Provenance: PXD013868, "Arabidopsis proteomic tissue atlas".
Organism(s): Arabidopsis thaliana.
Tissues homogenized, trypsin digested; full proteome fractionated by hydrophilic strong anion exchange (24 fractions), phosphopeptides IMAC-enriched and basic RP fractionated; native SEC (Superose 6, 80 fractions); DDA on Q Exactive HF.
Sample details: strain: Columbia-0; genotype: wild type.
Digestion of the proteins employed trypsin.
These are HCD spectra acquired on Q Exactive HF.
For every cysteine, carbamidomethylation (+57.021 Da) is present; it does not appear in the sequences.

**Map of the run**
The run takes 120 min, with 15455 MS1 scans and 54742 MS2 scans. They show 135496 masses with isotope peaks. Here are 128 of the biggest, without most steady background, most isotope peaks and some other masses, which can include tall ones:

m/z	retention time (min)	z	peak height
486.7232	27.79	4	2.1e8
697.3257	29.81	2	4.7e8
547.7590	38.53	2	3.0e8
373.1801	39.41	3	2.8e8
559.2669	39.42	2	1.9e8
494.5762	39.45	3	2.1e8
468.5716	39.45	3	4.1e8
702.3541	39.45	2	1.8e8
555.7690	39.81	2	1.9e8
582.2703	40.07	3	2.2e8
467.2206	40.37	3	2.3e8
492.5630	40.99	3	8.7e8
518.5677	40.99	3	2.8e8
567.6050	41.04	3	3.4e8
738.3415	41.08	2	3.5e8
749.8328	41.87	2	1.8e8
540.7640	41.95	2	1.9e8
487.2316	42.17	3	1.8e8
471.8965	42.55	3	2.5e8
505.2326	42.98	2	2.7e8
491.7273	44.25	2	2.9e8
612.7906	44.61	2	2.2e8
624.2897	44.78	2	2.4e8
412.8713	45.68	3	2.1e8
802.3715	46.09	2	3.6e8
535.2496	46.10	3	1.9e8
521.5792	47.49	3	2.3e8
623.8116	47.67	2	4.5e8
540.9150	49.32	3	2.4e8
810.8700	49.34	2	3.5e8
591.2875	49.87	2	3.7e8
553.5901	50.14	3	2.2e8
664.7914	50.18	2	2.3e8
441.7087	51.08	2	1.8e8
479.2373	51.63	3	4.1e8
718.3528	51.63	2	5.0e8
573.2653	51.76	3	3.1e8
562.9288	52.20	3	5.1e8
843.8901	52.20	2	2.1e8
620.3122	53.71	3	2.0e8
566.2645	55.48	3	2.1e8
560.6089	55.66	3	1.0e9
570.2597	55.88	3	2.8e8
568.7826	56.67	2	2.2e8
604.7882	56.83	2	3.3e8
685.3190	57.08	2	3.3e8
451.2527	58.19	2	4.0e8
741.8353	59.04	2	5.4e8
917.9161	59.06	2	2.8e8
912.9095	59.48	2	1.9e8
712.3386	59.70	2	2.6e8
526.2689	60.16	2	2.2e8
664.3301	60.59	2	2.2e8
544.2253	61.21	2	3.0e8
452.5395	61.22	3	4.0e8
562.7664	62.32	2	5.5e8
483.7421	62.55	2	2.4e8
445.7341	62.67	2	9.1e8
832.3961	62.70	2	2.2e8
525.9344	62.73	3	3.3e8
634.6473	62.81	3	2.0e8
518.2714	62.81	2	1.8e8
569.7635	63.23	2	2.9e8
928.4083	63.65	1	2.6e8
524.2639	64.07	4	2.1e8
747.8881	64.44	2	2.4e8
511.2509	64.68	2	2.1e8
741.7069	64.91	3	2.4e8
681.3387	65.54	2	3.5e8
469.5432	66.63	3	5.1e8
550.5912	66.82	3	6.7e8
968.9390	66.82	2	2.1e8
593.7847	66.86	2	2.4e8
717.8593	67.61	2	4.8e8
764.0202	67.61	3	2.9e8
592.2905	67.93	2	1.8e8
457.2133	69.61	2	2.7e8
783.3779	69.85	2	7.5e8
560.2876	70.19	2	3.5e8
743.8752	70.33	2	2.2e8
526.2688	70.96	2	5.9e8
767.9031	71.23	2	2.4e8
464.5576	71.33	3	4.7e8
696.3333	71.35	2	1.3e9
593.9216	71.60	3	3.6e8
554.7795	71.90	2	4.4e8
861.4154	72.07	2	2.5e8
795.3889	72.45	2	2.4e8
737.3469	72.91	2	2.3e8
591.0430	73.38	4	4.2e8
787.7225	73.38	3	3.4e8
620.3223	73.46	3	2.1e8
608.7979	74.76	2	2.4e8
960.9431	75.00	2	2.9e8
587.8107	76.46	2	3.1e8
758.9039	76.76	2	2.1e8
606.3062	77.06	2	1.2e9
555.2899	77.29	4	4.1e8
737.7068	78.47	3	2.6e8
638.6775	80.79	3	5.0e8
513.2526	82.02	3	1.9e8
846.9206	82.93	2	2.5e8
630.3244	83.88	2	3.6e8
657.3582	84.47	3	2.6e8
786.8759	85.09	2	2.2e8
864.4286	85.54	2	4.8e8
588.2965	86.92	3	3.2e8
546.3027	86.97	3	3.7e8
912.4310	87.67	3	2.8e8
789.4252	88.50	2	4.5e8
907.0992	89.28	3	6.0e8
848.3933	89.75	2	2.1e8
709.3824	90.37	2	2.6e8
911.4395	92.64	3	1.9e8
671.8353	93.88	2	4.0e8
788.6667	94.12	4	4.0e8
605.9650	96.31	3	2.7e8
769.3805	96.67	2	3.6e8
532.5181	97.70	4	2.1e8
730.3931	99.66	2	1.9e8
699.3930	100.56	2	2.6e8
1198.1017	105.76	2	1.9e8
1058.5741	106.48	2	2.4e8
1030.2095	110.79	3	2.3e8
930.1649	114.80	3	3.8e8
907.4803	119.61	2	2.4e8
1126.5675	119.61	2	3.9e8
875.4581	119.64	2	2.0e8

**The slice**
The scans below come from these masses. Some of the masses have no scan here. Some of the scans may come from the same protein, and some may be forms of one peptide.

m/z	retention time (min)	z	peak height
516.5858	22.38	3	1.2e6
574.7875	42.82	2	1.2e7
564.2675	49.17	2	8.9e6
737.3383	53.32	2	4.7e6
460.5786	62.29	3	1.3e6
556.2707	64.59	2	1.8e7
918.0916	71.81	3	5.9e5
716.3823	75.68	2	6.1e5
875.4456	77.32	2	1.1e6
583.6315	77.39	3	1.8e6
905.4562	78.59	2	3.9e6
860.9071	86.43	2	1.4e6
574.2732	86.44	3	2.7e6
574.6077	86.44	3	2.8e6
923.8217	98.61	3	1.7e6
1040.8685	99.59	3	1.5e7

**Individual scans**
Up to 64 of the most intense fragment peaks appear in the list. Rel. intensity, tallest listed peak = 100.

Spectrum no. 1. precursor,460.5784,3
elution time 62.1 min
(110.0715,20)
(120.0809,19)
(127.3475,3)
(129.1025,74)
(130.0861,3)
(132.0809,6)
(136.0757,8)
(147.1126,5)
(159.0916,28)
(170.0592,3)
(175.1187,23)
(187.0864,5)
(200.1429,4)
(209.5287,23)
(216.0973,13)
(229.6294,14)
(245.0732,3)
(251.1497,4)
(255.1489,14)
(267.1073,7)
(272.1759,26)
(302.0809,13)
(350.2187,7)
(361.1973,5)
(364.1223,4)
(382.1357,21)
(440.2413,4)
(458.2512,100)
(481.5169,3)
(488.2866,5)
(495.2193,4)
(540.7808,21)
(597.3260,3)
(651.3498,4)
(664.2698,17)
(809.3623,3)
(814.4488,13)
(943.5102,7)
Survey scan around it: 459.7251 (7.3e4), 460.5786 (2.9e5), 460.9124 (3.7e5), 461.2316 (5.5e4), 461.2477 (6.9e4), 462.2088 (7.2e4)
Possible sequences:
- WIHEDLKPWR (0.98)
From: F2K11.20 (Q9SH28)
Ion assignments: immonium H 110.07, immonium W 159.09, y1 175.12, y3^2+ 229.63, IH internal 251.15, HE internal 267.11, a2 272.18, y5^2+ 350.22, y2 361.20, HED-18 internal 364.12, HED internal 382.14, y3-18 440.24, y3 458.25, IHED internal 495.22, y8^2+ 540.78, y9^2+ 597.33, y6 814.45, y7 943.51

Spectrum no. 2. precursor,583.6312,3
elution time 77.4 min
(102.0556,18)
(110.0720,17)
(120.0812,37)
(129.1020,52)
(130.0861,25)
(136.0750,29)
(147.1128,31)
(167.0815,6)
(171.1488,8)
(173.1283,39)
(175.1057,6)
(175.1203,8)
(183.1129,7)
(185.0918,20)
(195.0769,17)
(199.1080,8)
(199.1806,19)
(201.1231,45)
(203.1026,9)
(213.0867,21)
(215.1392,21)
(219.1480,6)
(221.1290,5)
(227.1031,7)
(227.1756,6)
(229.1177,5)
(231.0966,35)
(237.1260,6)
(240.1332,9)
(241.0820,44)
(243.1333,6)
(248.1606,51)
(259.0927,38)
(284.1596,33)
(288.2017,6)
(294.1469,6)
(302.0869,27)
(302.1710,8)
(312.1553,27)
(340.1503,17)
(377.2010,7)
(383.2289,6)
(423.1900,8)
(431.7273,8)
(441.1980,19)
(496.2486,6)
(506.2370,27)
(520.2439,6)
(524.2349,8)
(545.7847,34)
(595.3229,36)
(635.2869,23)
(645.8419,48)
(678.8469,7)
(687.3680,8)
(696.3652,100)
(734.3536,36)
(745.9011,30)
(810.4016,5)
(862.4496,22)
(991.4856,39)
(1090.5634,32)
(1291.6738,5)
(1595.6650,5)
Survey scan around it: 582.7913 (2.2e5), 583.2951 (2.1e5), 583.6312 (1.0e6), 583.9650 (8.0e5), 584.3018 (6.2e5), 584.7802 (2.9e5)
Possible sequences:
- EEVTTVVEKVEEETK (0.99)
From: hypothetical protein (AT9943_LOCUS2574, A0A7G2DWY6)
Ion assignments: a1 102.06, y1-18 129.10, y1-17 130.09, y1 147.11, VT-28 internal 173.13, TT-28 internal 175.11, VT-18 internal 183.11, TT-18 internal 185.09, VT internal 201.12, TT internal 203.10, EV internal 229.12, a2 231.10, b2-18 241.08, y2 248.16, b2 259.09, VTT-18 internal 284.16, VTT internal 302.17, b3-18 340.15, y3 377.20, y7^2+ 431.73, b4-18 441.20, y8^2+ 496.25, y4 506.24, y9^2+ 545.78, y10^2+ 595.32, y5 635.29, y11^2+ 645.84, y12-18^2+ 687.37, y12^2+ 696.37, y6 734.35, y13^2+ 745.90, y7 862.45, y8 991.49, y9 1090.56

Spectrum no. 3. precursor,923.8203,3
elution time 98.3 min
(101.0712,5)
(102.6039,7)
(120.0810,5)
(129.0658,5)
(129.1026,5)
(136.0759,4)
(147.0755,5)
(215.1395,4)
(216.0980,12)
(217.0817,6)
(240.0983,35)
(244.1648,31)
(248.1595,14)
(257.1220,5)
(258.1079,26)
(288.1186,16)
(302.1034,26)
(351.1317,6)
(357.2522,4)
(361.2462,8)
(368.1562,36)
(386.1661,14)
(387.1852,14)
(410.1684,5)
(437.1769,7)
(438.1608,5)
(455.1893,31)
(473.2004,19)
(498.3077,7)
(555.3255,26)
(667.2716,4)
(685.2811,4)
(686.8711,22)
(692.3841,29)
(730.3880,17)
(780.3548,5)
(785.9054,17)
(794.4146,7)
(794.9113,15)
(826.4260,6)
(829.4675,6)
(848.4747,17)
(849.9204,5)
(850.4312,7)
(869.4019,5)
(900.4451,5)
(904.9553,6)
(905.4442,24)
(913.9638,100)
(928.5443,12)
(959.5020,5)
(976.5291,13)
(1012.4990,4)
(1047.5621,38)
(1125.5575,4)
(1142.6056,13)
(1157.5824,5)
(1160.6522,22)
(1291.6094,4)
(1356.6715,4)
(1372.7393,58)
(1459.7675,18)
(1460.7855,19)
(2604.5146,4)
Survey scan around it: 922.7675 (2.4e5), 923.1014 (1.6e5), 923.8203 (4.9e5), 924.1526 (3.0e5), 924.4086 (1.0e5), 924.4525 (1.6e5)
Possible sequences:
- SEAVVTEEAPKAETVEAVVTEEIIPK picked at isotope +1 (0.90)
From: hypothetical protein (AT9943_LOCUS2574, A0A7G2DWY6)
Ion assignments: y1-18 129.10, b2 217.08, y2 244.16, b3 288.12, y3 357.25, b4 387.19, y7 829.47, y8 928.54, b20-17^2+ 1012.50

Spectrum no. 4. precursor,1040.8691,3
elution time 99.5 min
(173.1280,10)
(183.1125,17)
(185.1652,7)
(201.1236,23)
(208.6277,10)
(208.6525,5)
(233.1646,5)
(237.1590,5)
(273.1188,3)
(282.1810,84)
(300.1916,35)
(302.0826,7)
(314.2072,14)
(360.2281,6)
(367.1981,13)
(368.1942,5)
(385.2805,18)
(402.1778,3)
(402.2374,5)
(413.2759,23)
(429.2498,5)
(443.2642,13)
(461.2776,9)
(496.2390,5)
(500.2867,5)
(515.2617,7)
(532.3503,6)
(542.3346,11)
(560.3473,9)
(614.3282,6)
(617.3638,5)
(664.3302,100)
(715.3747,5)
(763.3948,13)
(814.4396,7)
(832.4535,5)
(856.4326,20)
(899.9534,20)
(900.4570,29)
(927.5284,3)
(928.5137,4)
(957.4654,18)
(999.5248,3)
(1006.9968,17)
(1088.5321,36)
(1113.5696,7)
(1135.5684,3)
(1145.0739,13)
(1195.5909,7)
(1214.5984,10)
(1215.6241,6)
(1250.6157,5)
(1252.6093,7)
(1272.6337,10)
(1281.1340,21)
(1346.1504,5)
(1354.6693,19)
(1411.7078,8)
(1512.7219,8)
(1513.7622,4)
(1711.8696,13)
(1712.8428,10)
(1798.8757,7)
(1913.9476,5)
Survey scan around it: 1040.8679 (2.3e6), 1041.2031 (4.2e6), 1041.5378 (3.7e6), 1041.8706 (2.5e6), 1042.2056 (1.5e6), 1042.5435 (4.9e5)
Possible sequences:
- VTVLFGNTIYVDSPGETLTNVHVPAEGYK (0.99)
From: Nuclear pore complex protein GP210 (GB210, F4KHD8)
Ion assignments: a2 173.13, b2-18 183.11, b2 201.12, GNT internal 273.12, b3-18 282.18, b3 300.19, TVL internal 314.21, VLF internal 360.23, y3 367.20, a4 385.28, b4 413.28, TVLF internal 461.28, y4 496.24, a5 532.35, b5-18 542.33, b5 560.35, b6 617.36, y6 664.33, y7 763.39, b8-18 814.44, b8 832.45, y16^2+ 856.43, y17^2+ 899.95, y8 900.46, b9-18 927.53, b9-17 928.51, y18^2+ 957.47, y9 999.52, y19^2+ 1007.00, y20^2+ 1088.53, y10 1113.57, y21^2+ 1145.07, y22^2+ 1195.59, y11 1214.60, y23^2+ 1252.61, y24-17^2+ 1272.63, y24^2+ 1281.13, y25-17^2+ 1346.15, y25^2+ 1354.67, y13-17 1411.71, y16 1711.87, y17 1798.88, y18 1913.95

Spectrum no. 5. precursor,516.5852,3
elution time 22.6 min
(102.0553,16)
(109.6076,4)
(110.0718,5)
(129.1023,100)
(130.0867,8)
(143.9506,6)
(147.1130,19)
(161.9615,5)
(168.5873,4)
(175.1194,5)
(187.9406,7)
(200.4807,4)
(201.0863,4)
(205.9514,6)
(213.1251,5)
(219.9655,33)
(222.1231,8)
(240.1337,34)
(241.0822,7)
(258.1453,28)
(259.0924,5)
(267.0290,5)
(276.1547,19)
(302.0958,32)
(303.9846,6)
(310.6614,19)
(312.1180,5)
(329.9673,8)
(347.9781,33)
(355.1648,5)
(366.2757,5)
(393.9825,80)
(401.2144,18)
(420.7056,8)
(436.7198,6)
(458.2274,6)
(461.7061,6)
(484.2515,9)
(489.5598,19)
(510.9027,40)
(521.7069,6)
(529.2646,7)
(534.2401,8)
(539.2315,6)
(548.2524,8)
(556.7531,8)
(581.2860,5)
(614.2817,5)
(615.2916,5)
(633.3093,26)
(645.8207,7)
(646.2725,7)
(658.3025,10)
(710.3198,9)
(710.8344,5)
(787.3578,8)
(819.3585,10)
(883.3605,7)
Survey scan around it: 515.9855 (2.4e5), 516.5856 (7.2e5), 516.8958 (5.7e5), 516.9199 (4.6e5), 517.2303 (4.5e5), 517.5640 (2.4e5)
Possible sequences:
- KEEAAEEKVEEEK (0.99)
From: hypothetical protein (AT9943_LOCUS2574, A0A7G2DWY6)
Ion assignments: immonium E 102.06, y1-18 129.10, y1-17 130.09, y1 147.11, b2-18 240.13, b2 258.15, y2 276.15, y7-18^2+ 436.72, b4 458.23, prec-17^3+ 510.90, b5 529.26, y4 534.24, y10^2+ 581.29, y5-18 615.29, y5 633.31, b6 658.30, y12^2+ 710.32, b7 787.36

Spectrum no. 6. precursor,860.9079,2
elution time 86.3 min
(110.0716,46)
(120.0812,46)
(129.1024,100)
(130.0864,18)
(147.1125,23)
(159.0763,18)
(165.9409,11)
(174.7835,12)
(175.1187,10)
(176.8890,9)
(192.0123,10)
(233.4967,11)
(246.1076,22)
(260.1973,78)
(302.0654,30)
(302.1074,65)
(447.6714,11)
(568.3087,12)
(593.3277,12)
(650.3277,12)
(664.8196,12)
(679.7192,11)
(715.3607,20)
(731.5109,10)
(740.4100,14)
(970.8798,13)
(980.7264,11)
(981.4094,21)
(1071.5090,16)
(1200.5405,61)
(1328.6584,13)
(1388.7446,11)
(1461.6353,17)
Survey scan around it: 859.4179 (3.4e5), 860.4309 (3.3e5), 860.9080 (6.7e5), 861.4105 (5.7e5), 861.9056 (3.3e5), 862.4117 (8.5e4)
Possible sequences:
- SASFKEESDFFADLK (0.99)
From: hypothetical protein (AT9943_LOCUS2574, A0A7G2DWY6)
Ion assignments: immonium F 120.08, y1-18 129.10, y1-17 130.09, y1 147.11, b2 159.08, b3 246.11, y2 260.20, y5 593.33, y11^2+ 664.82, y6 740.41, b9 981.41, y9 1071.51, y10 1200.54, b13 1461.64

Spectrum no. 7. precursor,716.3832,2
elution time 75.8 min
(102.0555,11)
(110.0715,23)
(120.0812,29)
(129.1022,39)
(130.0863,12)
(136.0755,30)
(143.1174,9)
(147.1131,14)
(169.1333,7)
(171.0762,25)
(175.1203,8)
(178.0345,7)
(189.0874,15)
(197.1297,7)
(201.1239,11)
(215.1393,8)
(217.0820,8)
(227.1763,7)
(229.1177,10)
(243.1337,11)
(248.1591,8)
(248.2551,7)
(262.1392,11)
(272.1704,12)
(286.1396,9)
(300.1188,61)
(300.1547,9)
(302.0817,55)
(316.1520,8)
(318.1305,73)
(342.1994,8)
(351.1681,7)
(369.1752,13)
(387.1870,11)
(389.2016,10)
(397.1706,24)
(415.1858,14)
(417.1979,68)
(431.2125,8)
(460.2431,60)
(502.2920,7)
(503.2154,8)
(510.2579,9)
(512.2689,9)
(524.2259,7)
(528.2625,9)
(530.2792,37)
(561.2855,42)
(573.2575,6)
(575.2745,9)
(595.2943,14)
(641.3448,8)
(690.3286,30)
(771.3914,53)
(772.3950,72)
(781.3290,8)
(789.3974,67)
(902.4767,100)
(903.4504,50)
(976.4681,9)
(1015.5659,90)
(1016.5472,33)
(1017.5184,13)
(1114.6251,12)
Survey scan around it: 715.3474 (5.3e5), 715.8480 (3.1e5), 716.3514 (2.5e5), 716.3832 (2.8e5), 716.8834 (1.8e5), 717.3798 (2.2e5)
Possible sequences:
- TSEVIIVEGEIDK (0.99)
From: hypothetical protein (AT9943_LOCUS2574, A0A7G2DWY6)
Ion assignments: immonium E 102.06, y1-18 129.10, y1-17 130.09, y1 147.11, b2-18 171.08, b2 189.09, EV-28 internal 201.12, EI-28 internal 215.14, SE internal 217.08, II internal 227.18, EV internal 229.12, EI internal 243.13, y2 262.14, VEG internal 286.14, b3-18 300.12, GEI internal 300.15, SEV internal 316.15, b3 318.13, EVI internal 342.20, a4 389.20, b4 417.20, b5-18 512.27, b5 530.28, y5 561.29, y6 690.33, y7-18 771.39, y7 789.40, y8 902.48, y9 1015.57, y10 1114.63

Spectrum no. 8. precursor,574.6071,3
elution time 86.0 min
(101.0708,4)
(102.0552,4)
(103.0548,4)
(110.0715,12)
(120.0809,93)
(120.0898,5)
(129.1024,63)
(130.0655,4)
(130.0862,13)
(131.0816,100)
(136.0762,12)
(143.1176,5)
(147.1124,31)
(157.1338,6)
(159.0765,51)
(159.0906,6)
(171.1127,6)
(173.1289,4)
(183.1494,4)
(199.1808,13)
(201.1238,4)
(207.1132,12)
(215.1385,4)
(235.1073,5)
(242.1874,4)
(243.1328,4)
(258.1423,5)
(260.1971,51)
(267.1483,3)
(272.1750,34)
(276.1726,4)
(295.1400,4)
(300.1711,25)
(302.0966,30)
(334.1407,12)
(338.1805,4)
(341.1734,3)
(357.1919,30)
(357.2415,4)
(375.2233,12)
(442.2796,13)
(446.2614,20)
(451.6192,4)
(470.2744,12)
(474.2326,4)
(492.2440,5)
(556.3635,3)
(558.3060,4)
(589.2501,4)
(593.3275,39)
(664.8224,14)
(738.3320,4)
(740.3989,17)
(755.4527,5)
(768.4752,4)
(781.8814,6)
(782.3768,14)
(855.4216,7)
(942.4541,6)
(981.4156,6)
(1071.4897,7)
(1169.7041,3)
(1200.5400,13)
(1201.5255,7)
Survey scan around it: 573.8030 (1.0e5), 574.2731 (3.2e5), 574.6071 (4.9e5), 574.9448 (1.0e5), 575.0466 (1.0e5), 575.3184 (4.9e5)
Possible sequences:
- SASFKEESDFFADLK picked at isotope +1 (0.99)
From: hypothetical protein (AT9943_LOCUS2574, A0A7G2DWY6)
Ion assignments: immonium E 102.06, immonium F 120.08, y1-18 129.10, y1-17 130.09, a2 131.08, y1 147.11, b2 159.08, SF-28 internal 207.11, SF internal 235.11, y2-18 242.19, KE internal 258.14, y2 260.20, FK internal 276.17, FAD internal 334.14, y3 375.22, y4 446.26, SFKE internal 492.24, y5 593.33, y11^2+ 664.82, y6 740.40, y13^2+ 781.88, y13^2+ 13C 782.38, y7 855.42, y8 942.45, b9 981.42, y9 1071.49, y10 1200.54

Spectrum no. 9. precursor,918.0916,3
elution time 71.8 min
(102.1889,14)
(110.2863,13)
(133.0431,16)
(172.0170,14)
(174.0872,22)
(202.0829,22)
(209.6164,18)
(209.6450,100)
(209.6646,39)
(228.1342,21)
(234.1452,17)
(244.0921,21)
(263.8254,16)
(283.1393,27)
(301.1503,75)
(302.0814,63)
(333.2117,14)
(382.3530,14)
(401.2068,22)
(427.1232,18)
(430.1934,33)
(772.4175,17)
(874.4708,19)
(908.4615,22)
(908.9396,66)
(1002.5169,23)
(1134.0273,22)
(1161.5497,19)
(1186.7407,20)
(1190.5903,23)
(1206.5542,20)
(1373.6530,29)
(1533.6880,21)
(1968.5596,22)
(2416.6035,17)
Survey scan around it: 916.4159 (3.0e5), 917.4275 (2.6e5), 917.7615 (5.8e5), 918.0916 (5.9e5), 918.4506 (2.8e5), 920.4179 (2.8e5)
Possible sequences:
- NSVELCTEALVCPSEGEDVNGVDKK picked at isotope +3 (0.90)
From: F2K11.20 (Q9SH28)
Ion assignments: immonium C(cam) 133.04, a2 174.09, b2 202.08, b3-18 283.14, b3 301.15, b4 430.19, y8 874.47, y17^2+ 908.94, y13 1373.65, y14 1533.69

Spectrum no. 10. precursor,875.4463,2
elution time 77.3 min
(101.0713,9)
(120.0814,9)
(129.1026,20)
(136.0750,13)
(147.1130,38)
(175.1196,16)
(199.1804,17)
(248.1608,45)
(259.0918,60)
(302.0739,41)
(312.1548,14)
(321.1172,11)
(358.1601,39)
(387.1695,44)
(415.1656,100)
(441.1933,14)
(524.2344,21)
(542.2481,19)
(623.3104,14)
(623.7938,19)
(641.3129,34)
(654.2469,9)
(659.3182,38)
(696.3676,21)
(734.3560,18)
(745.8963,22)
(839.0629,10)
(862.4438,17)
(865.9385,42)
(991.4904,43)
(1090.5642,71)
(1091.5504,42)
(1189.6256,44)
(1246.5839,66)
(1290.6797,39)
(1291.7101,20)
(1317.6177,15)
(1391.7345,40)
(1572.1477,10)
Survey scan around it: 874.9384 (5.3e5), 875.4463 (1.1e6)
Possible sequences:
- EEVTTVVEKVEEETK picked at isotope +1 (0.99)
From: hypothetical protein (AT9943_LOCUS2574, A0A7G2DWY6)
Ion assignments: y1-18 129.10, y1 147.11, y2 248.16, b2 259.09, b3 358.16, b4-18 441.19, b5-18 542.25, b6-18 641.31, b6 659.32, y12^2+ 696.37, y6 734.36, y13^2+ 745.90, y7 862.44, prec-18^2+ 865.94, y8 991.49, y9 1090.56, y10 1189.63, y11 1290.68, y12 1391.73

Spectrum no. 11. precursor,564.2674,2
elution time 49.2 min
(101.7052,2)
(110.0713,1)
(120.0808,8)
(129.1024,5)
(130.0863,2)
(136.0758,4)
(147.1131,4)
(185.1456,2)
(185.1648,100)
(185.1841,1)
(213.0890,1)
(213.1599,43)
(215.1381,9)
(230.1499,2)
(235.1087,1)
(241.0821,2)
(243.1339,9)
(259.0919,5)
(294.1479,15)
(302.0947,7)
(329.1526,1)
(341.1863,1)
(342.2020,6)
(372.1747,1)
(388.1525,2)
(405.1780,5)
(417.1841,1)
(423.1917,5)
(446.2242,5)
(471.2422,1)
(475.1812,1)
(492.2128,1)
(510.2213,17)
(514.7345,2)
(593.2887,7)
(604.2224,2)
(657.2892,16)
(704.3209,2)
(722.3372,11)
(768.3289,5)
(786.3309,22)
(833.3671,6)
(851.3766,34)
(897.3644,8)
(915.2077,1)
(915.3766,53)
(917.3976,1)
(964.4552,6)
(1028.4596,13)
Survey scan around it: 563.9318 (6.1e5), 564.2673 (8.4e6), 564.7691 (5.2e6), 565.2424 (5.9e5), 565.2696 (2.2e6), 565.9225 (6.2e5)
Possible sequences:
- VLEEFSEM[+15.9949]K (0.99)
From: Alpha-L-fucosidase 1 (FUC1, Q8GW72)
Ion assignments: immonium F 120.08, y1-18 129.10, y1-17 130.09, y1 147.11, a2 185.16, b2 213.16, LE-28 internal 215.14, y2-64 230.15, FS internal 235.11, EE-18 internal 241.08, LE internal 243.13, EE internal 259.09, y2 294.15, y5^2+ 329.15, b3 342.20, LEE internal 372.17, y3-18 405.18, y3 423.19, y4-64 446.22, b4 471.24, y4-18 492.21, y4 510.22, y8^2+ 514.73, y5-64 593.29, y5 657.29, y6-64 722.34, y6-18 768.33, y6 786.33, y7-64 851.38, y7-18 897.36, y7 915.38, y8-64 964.46, y8 1028.46

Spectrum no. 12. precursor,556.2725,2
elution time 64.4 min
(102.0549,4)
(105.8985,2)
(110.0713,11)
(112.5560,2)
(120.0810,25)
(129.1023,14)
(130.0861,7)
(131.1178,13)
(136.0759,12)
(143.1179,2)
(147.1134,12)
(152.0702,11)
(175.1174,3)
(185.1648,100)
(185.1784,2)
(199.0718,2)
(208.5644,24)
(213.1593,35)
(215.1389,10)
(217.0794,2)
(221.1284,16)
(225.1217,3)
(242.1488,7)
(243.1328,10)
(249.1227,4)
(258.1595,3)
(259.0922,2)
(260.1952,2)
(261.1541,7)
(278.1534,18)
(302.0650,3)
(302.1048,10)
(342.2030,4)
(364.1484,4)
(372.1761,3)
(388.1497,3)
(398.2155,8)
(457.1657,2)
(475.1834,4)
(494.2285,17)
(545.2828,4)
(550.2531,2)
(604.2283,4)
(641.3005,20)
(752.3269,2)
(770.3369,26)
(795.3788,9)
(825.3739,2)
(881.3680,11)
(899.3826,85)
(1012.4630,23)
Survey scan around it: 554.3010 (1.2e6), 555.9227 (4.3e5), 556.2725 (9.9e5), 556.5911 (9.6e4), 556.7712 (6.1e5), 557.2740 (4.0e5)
Against scan 11, this peptide measures about 15.99 Da lighter. Shared peaks include that scan's b2, b3 and y1. Moved by the same mass: scan 11's y2 to 278.15, y4 to 494.23, y5 to 641.30, y6 to 770.34, y7 to 899.38.
Possible sequences:
- VLEEFSEMK (0.99)
From: Alpha-L-fucosidase 1 (FUC1, Q8GW72)
Ion assignments: immonium E 102.05, immonium F 120.08, y1-18 129.10, y1-17 130.09, y1 147.11, a2 185.16, b2 213.16, LE-28 internal 215.14, LE-18 internal 225.12, LE internal 243.13, EE internal 259.09, y2 278.15, b3 342.20, EFS internal 364.15, LEE internal 372.18, y4 494.23, y5 641.30, y6-18 752.33, y6 770.34, y7-18 881.37, y7 899.38, y8 1012.46

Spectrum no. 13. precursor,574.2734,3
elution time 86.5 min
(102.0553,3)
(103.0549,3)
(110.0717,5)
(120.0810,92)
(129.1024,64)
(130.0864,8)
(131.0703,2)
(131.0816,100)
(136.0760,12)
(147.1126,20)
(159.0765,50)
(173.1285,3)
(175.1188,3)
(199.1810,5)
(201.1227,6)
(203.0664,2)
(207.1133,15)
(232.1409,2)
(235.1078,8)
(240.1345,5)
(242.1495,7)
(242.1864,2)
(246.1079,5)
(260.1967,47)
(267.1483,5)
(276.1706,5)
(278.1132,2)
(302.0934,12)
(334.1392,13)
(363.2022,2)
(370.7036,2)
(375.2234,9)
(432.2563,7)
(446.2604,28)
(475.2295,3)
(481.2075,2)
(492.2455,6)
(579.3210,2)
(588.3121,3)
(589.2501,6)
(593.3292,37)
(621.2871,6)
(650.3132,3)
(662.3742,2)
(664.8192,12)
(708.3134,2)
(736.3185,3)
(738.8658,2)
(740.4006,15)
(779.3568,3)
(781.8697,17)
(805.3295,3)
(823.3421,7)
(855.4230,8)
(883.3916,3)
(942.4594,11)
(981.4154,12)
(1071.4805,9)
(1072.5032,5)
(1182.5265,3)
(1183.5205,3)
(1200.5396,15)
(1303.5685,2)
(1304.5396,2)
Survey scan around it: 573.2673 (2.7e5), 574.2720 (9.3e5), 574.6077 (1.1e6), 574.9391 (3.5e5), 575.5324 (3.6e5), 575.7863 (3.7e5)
Same neutral mass as scan 6, in a different charge state and at about the same time. Shared peaks include scan 6's b3, b9, y1, y2, y5, y6, y10 and y11^2+.
Possible sequences:
- SASFKEESDFFADLK (0.99)
From: hypothetical protein (AT9943_LOCUS2574, A0A7G2DWY6)
Ion assignments: immonium E 102.06, immonium F 120.08, y1-18 129.10, y1-17 130.09, a2 131.08, y1 147.11, b2 159.08, SD internal 203.07, SF-28 internal 207.11, SF internal 235.11, y2-18 242.19, b3 246.11, y2 260.20, FK internal 276.17, FAD internal 334.14, SFK internal 363.20, y6^2+ 370.70, y3 375.22, y4 446.26, DFFA internal 481.21, SFKE internal 492.25, y5 593.33, b6 650.31, y11^2+ 664.82, y6 740.40, b7 779.36, y13^2+ 781.87, y7 855.42, y8 942.46, b9 981.42, y10-18 1182.53, y10-17 1183.52, y10 1200.54

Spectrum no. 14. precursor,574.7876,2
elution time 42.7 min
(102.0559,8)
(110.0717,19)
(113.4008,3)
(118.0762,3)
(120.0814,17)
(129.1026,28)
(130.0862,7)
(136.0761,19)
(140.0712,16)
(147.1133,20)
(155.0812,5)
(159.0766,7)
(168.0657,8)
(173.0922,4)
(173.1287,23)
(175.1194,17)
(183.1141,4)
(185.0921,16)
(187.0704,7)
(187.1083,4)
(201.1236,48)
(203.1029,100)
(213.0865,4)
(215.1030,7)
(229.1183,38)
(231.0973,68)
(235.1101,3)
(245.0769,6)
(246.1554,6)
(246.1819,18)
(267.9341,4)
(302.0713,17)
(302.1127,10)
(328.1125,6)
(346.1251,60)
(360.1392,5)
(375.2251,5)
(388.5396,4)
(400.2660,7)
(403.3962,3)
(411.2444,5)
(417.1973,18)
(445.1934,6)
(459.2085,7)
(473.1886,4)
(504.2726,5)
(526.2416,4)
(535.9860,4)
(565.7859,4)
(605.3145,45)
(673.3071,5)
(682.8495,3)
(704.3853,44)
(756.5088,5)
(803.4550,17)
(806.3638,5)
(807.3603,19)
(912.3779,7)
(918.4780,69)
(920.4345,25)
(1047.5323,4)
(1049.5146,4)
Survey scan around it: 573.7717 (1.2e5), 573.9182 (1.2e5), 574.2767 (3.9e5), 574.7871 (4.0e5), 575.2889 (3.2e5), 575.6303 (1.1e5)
Possible sequences:
- TEDVVTEEVK (0.99)
From: hypothetical protein (AT9943_LOCUS2574, A0A7G2DWY6)
Ion assignments: immonium E 102.06, y1-18 129.10, y1-17 130.09, y1 147.11, VT-28 internal 173.13, VT-18 internal 183.11, DV-28 internal 187.11, VT internal 201.12, a2 203.10, b2-18 213.09, DV internal 215.10, EV internal 229.12, b2 231.10, ED internal 245.08, y2 246.18, b3-18 328.11, b3 346.13, TEE internal 360.14, y3 375.23, a4 417.20, b4 445.19, VTEE internal 459.21, y4 504.27, prec-18^2+ 565.79, y5 605.31, y6 704.39, y7 803.46, y8 918.48, y9 1047.53

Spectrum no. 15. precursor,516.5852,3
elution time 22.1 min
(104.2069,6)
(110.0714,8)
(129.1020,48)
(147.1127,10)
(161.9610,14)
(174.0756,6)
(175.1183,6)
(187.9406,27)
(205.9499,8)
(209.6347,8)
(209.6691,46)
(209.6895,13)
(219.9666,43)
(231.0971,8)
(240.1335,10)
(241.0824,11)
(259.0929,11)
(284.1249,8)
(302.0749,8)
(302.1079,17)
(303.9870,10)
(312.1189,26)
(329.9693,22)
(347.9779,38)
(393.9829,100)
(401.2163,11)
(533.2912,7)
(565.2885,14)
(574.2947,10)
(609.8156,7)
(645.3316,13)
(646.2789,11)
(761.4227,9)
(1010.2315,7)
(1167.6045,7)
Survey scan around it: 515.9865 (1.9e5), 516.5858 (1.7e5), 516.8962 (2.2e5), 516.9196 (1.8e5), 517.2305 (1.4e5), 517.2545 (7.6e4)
Possible sequences:
- EEAAEEKVEEEKK (0.90)
From: hypothetical protein (AT9943_LOCUS2574, A0A7G2DWY6)
Ion assignments: y1-18 129.10, y1 147.11, a2 231.10, b2-18 241.08, b2 259.09, b3-18 312.12, y4 533.29, y9-18^2+ 565.29, y9^2+ 574.29, y10^2+ 609.82, y11^2+ 645.33

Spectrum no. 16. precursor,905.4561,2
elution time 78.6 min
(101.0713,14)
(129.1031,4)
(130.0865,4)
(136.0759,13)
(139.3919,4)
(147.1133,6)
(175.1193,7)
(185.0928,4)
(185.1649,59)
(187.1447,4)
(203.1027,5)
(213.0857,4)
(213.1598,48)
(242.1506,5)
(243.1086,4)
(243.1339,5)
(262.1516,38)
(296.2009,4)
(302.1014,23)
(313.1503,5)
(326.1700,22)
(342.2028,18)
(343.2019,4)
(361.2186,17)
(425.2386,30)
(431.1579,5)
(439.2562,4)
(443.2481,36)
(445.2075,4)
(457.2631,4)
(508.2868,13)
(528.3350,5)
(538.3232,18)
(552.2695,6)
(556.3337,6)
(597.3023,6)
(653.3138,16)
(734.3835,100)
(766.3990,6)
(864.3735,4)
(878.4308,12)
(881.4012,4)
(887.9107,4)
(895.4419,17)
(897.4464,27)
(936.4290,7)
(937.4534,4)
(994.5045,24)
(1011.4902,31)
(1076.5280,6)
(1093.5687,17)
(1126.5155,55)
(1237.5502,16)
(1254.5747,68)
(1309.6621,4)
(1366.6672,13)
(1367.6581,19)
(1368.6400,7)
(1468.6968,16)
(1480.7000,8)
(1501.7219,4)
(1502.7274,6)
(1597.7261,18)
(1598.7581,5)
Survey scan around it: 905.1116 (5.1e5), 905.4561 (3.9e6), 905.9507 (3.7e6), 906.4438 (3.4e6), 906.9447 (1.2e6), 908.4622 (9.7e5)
Possible sequences:
- VIETLQDNYPEFVSR (0.99)
From: hypothetical protein (AT9943_LOCUS2574, A0A7G2DWY6)
Ion assignments: immonium Q 101.07, immonium Y 136.08, y1 175.12, a2 185.16, b2 213.16, LQ internal 242.15, IE internal 243.13, y2 262.15, b3 342.20, y3 361.22, b4-18 425.24, b4 443.25, IETL internal 457.26, y4 508.29, a5 528.34, b5-18 538.32, b5 556.33, y6 734.38, y7 897.45, y8 1011.49, b9 1076.53, y9 1126.52, y10-17 1237.55, y10 1254.57, y11 1367.66, y12 1468.70
Another precursor seems to contribute: TTQNGSEVVELTEFEK (2+, m/z 905.94): y1 147.11, b2 203.10, b4 445.21, y4 552.27, y5 653.31, y6 766.40, y7 895.44, y8 994.50, y12 1366.67

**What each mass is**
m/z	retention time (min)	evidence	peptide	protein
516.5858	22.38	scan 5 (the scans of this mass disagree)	KEEAAEEKVEEEK	hypothetical protein (A0A7G2DWY6)
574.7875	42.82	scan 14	TEDVVTEEVK	hypothetical protein (A0A7G2DWY6)
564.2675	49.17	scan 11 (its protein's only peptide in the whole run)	VLEEFSEM[+15.9949]K	FUC1 (rests on one peptide)
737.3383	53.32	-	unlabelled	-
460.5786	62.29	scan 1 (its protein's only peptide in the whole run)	WIHEDLKPWR	F2K11.20 (Q9SH28) (rests on one peptide)
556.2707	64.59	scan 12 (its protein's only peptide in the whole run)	VLEEFSEMK	FUC1 (rests on one peptide)
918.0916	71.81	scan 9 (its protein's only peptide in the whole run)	NSVELCTEALVCPSEGEDVNGVDKK picked at isotope +3	F2K11.20 (Q9SH28) (rests on one peptide)
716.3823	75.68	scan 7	TSEVIIVEGEIDK	hypothetical protein (A0A7G2DWY6)
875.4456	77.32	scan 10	EEVTTVVEKVEEETK picked at isotope +1	hypothetical protein (A0A7G2DWY6)
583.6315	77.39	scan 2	EEVTTVVEKVEEETK	hypothetical protein (A0A7G2DWY6)
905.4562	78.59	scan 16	VIETLQDNYPEFVSR	hypothetical protein (A0A7G2DWY6)
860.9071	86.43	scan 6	SASFKEESDFFADLK	hypothetical protein (A0A7G2DWY6)
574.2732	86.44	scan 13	SASFKEESDFFADLK	hypothetical protein (A0A7G2DWY6)
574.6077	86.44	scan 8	SASFKEESDFFADLK picked at isotope +1	hypothetical protein (A0A7G2DWY6)
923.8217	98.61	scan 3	SEAVVTEEAPKAETVEAVVTEEIIPK picked at isotope +1	hypothetical protein (A0A7G2DWY6)
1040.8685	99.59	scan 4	VTVLFGNTIYVDSPGETLTNVHVPAEGYK	GB210

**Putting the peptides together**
- Scans 1 and 9: 2 peptides of F2K11.20 (Q9SH28). These scans cover residues 176-185 and 528-552 of its 605 residues.
- Scans 2, 3, 5, 6, 7, 8, 10, 13, 14, 15 and 16: 8 peptides of hypothetical protein (AT9943_LOCUS2574, A0A7G2DWY6). These scans cover residues 261-273, 791-805, 857-911, 917-926 and 1092-1106 of its 1280 residues.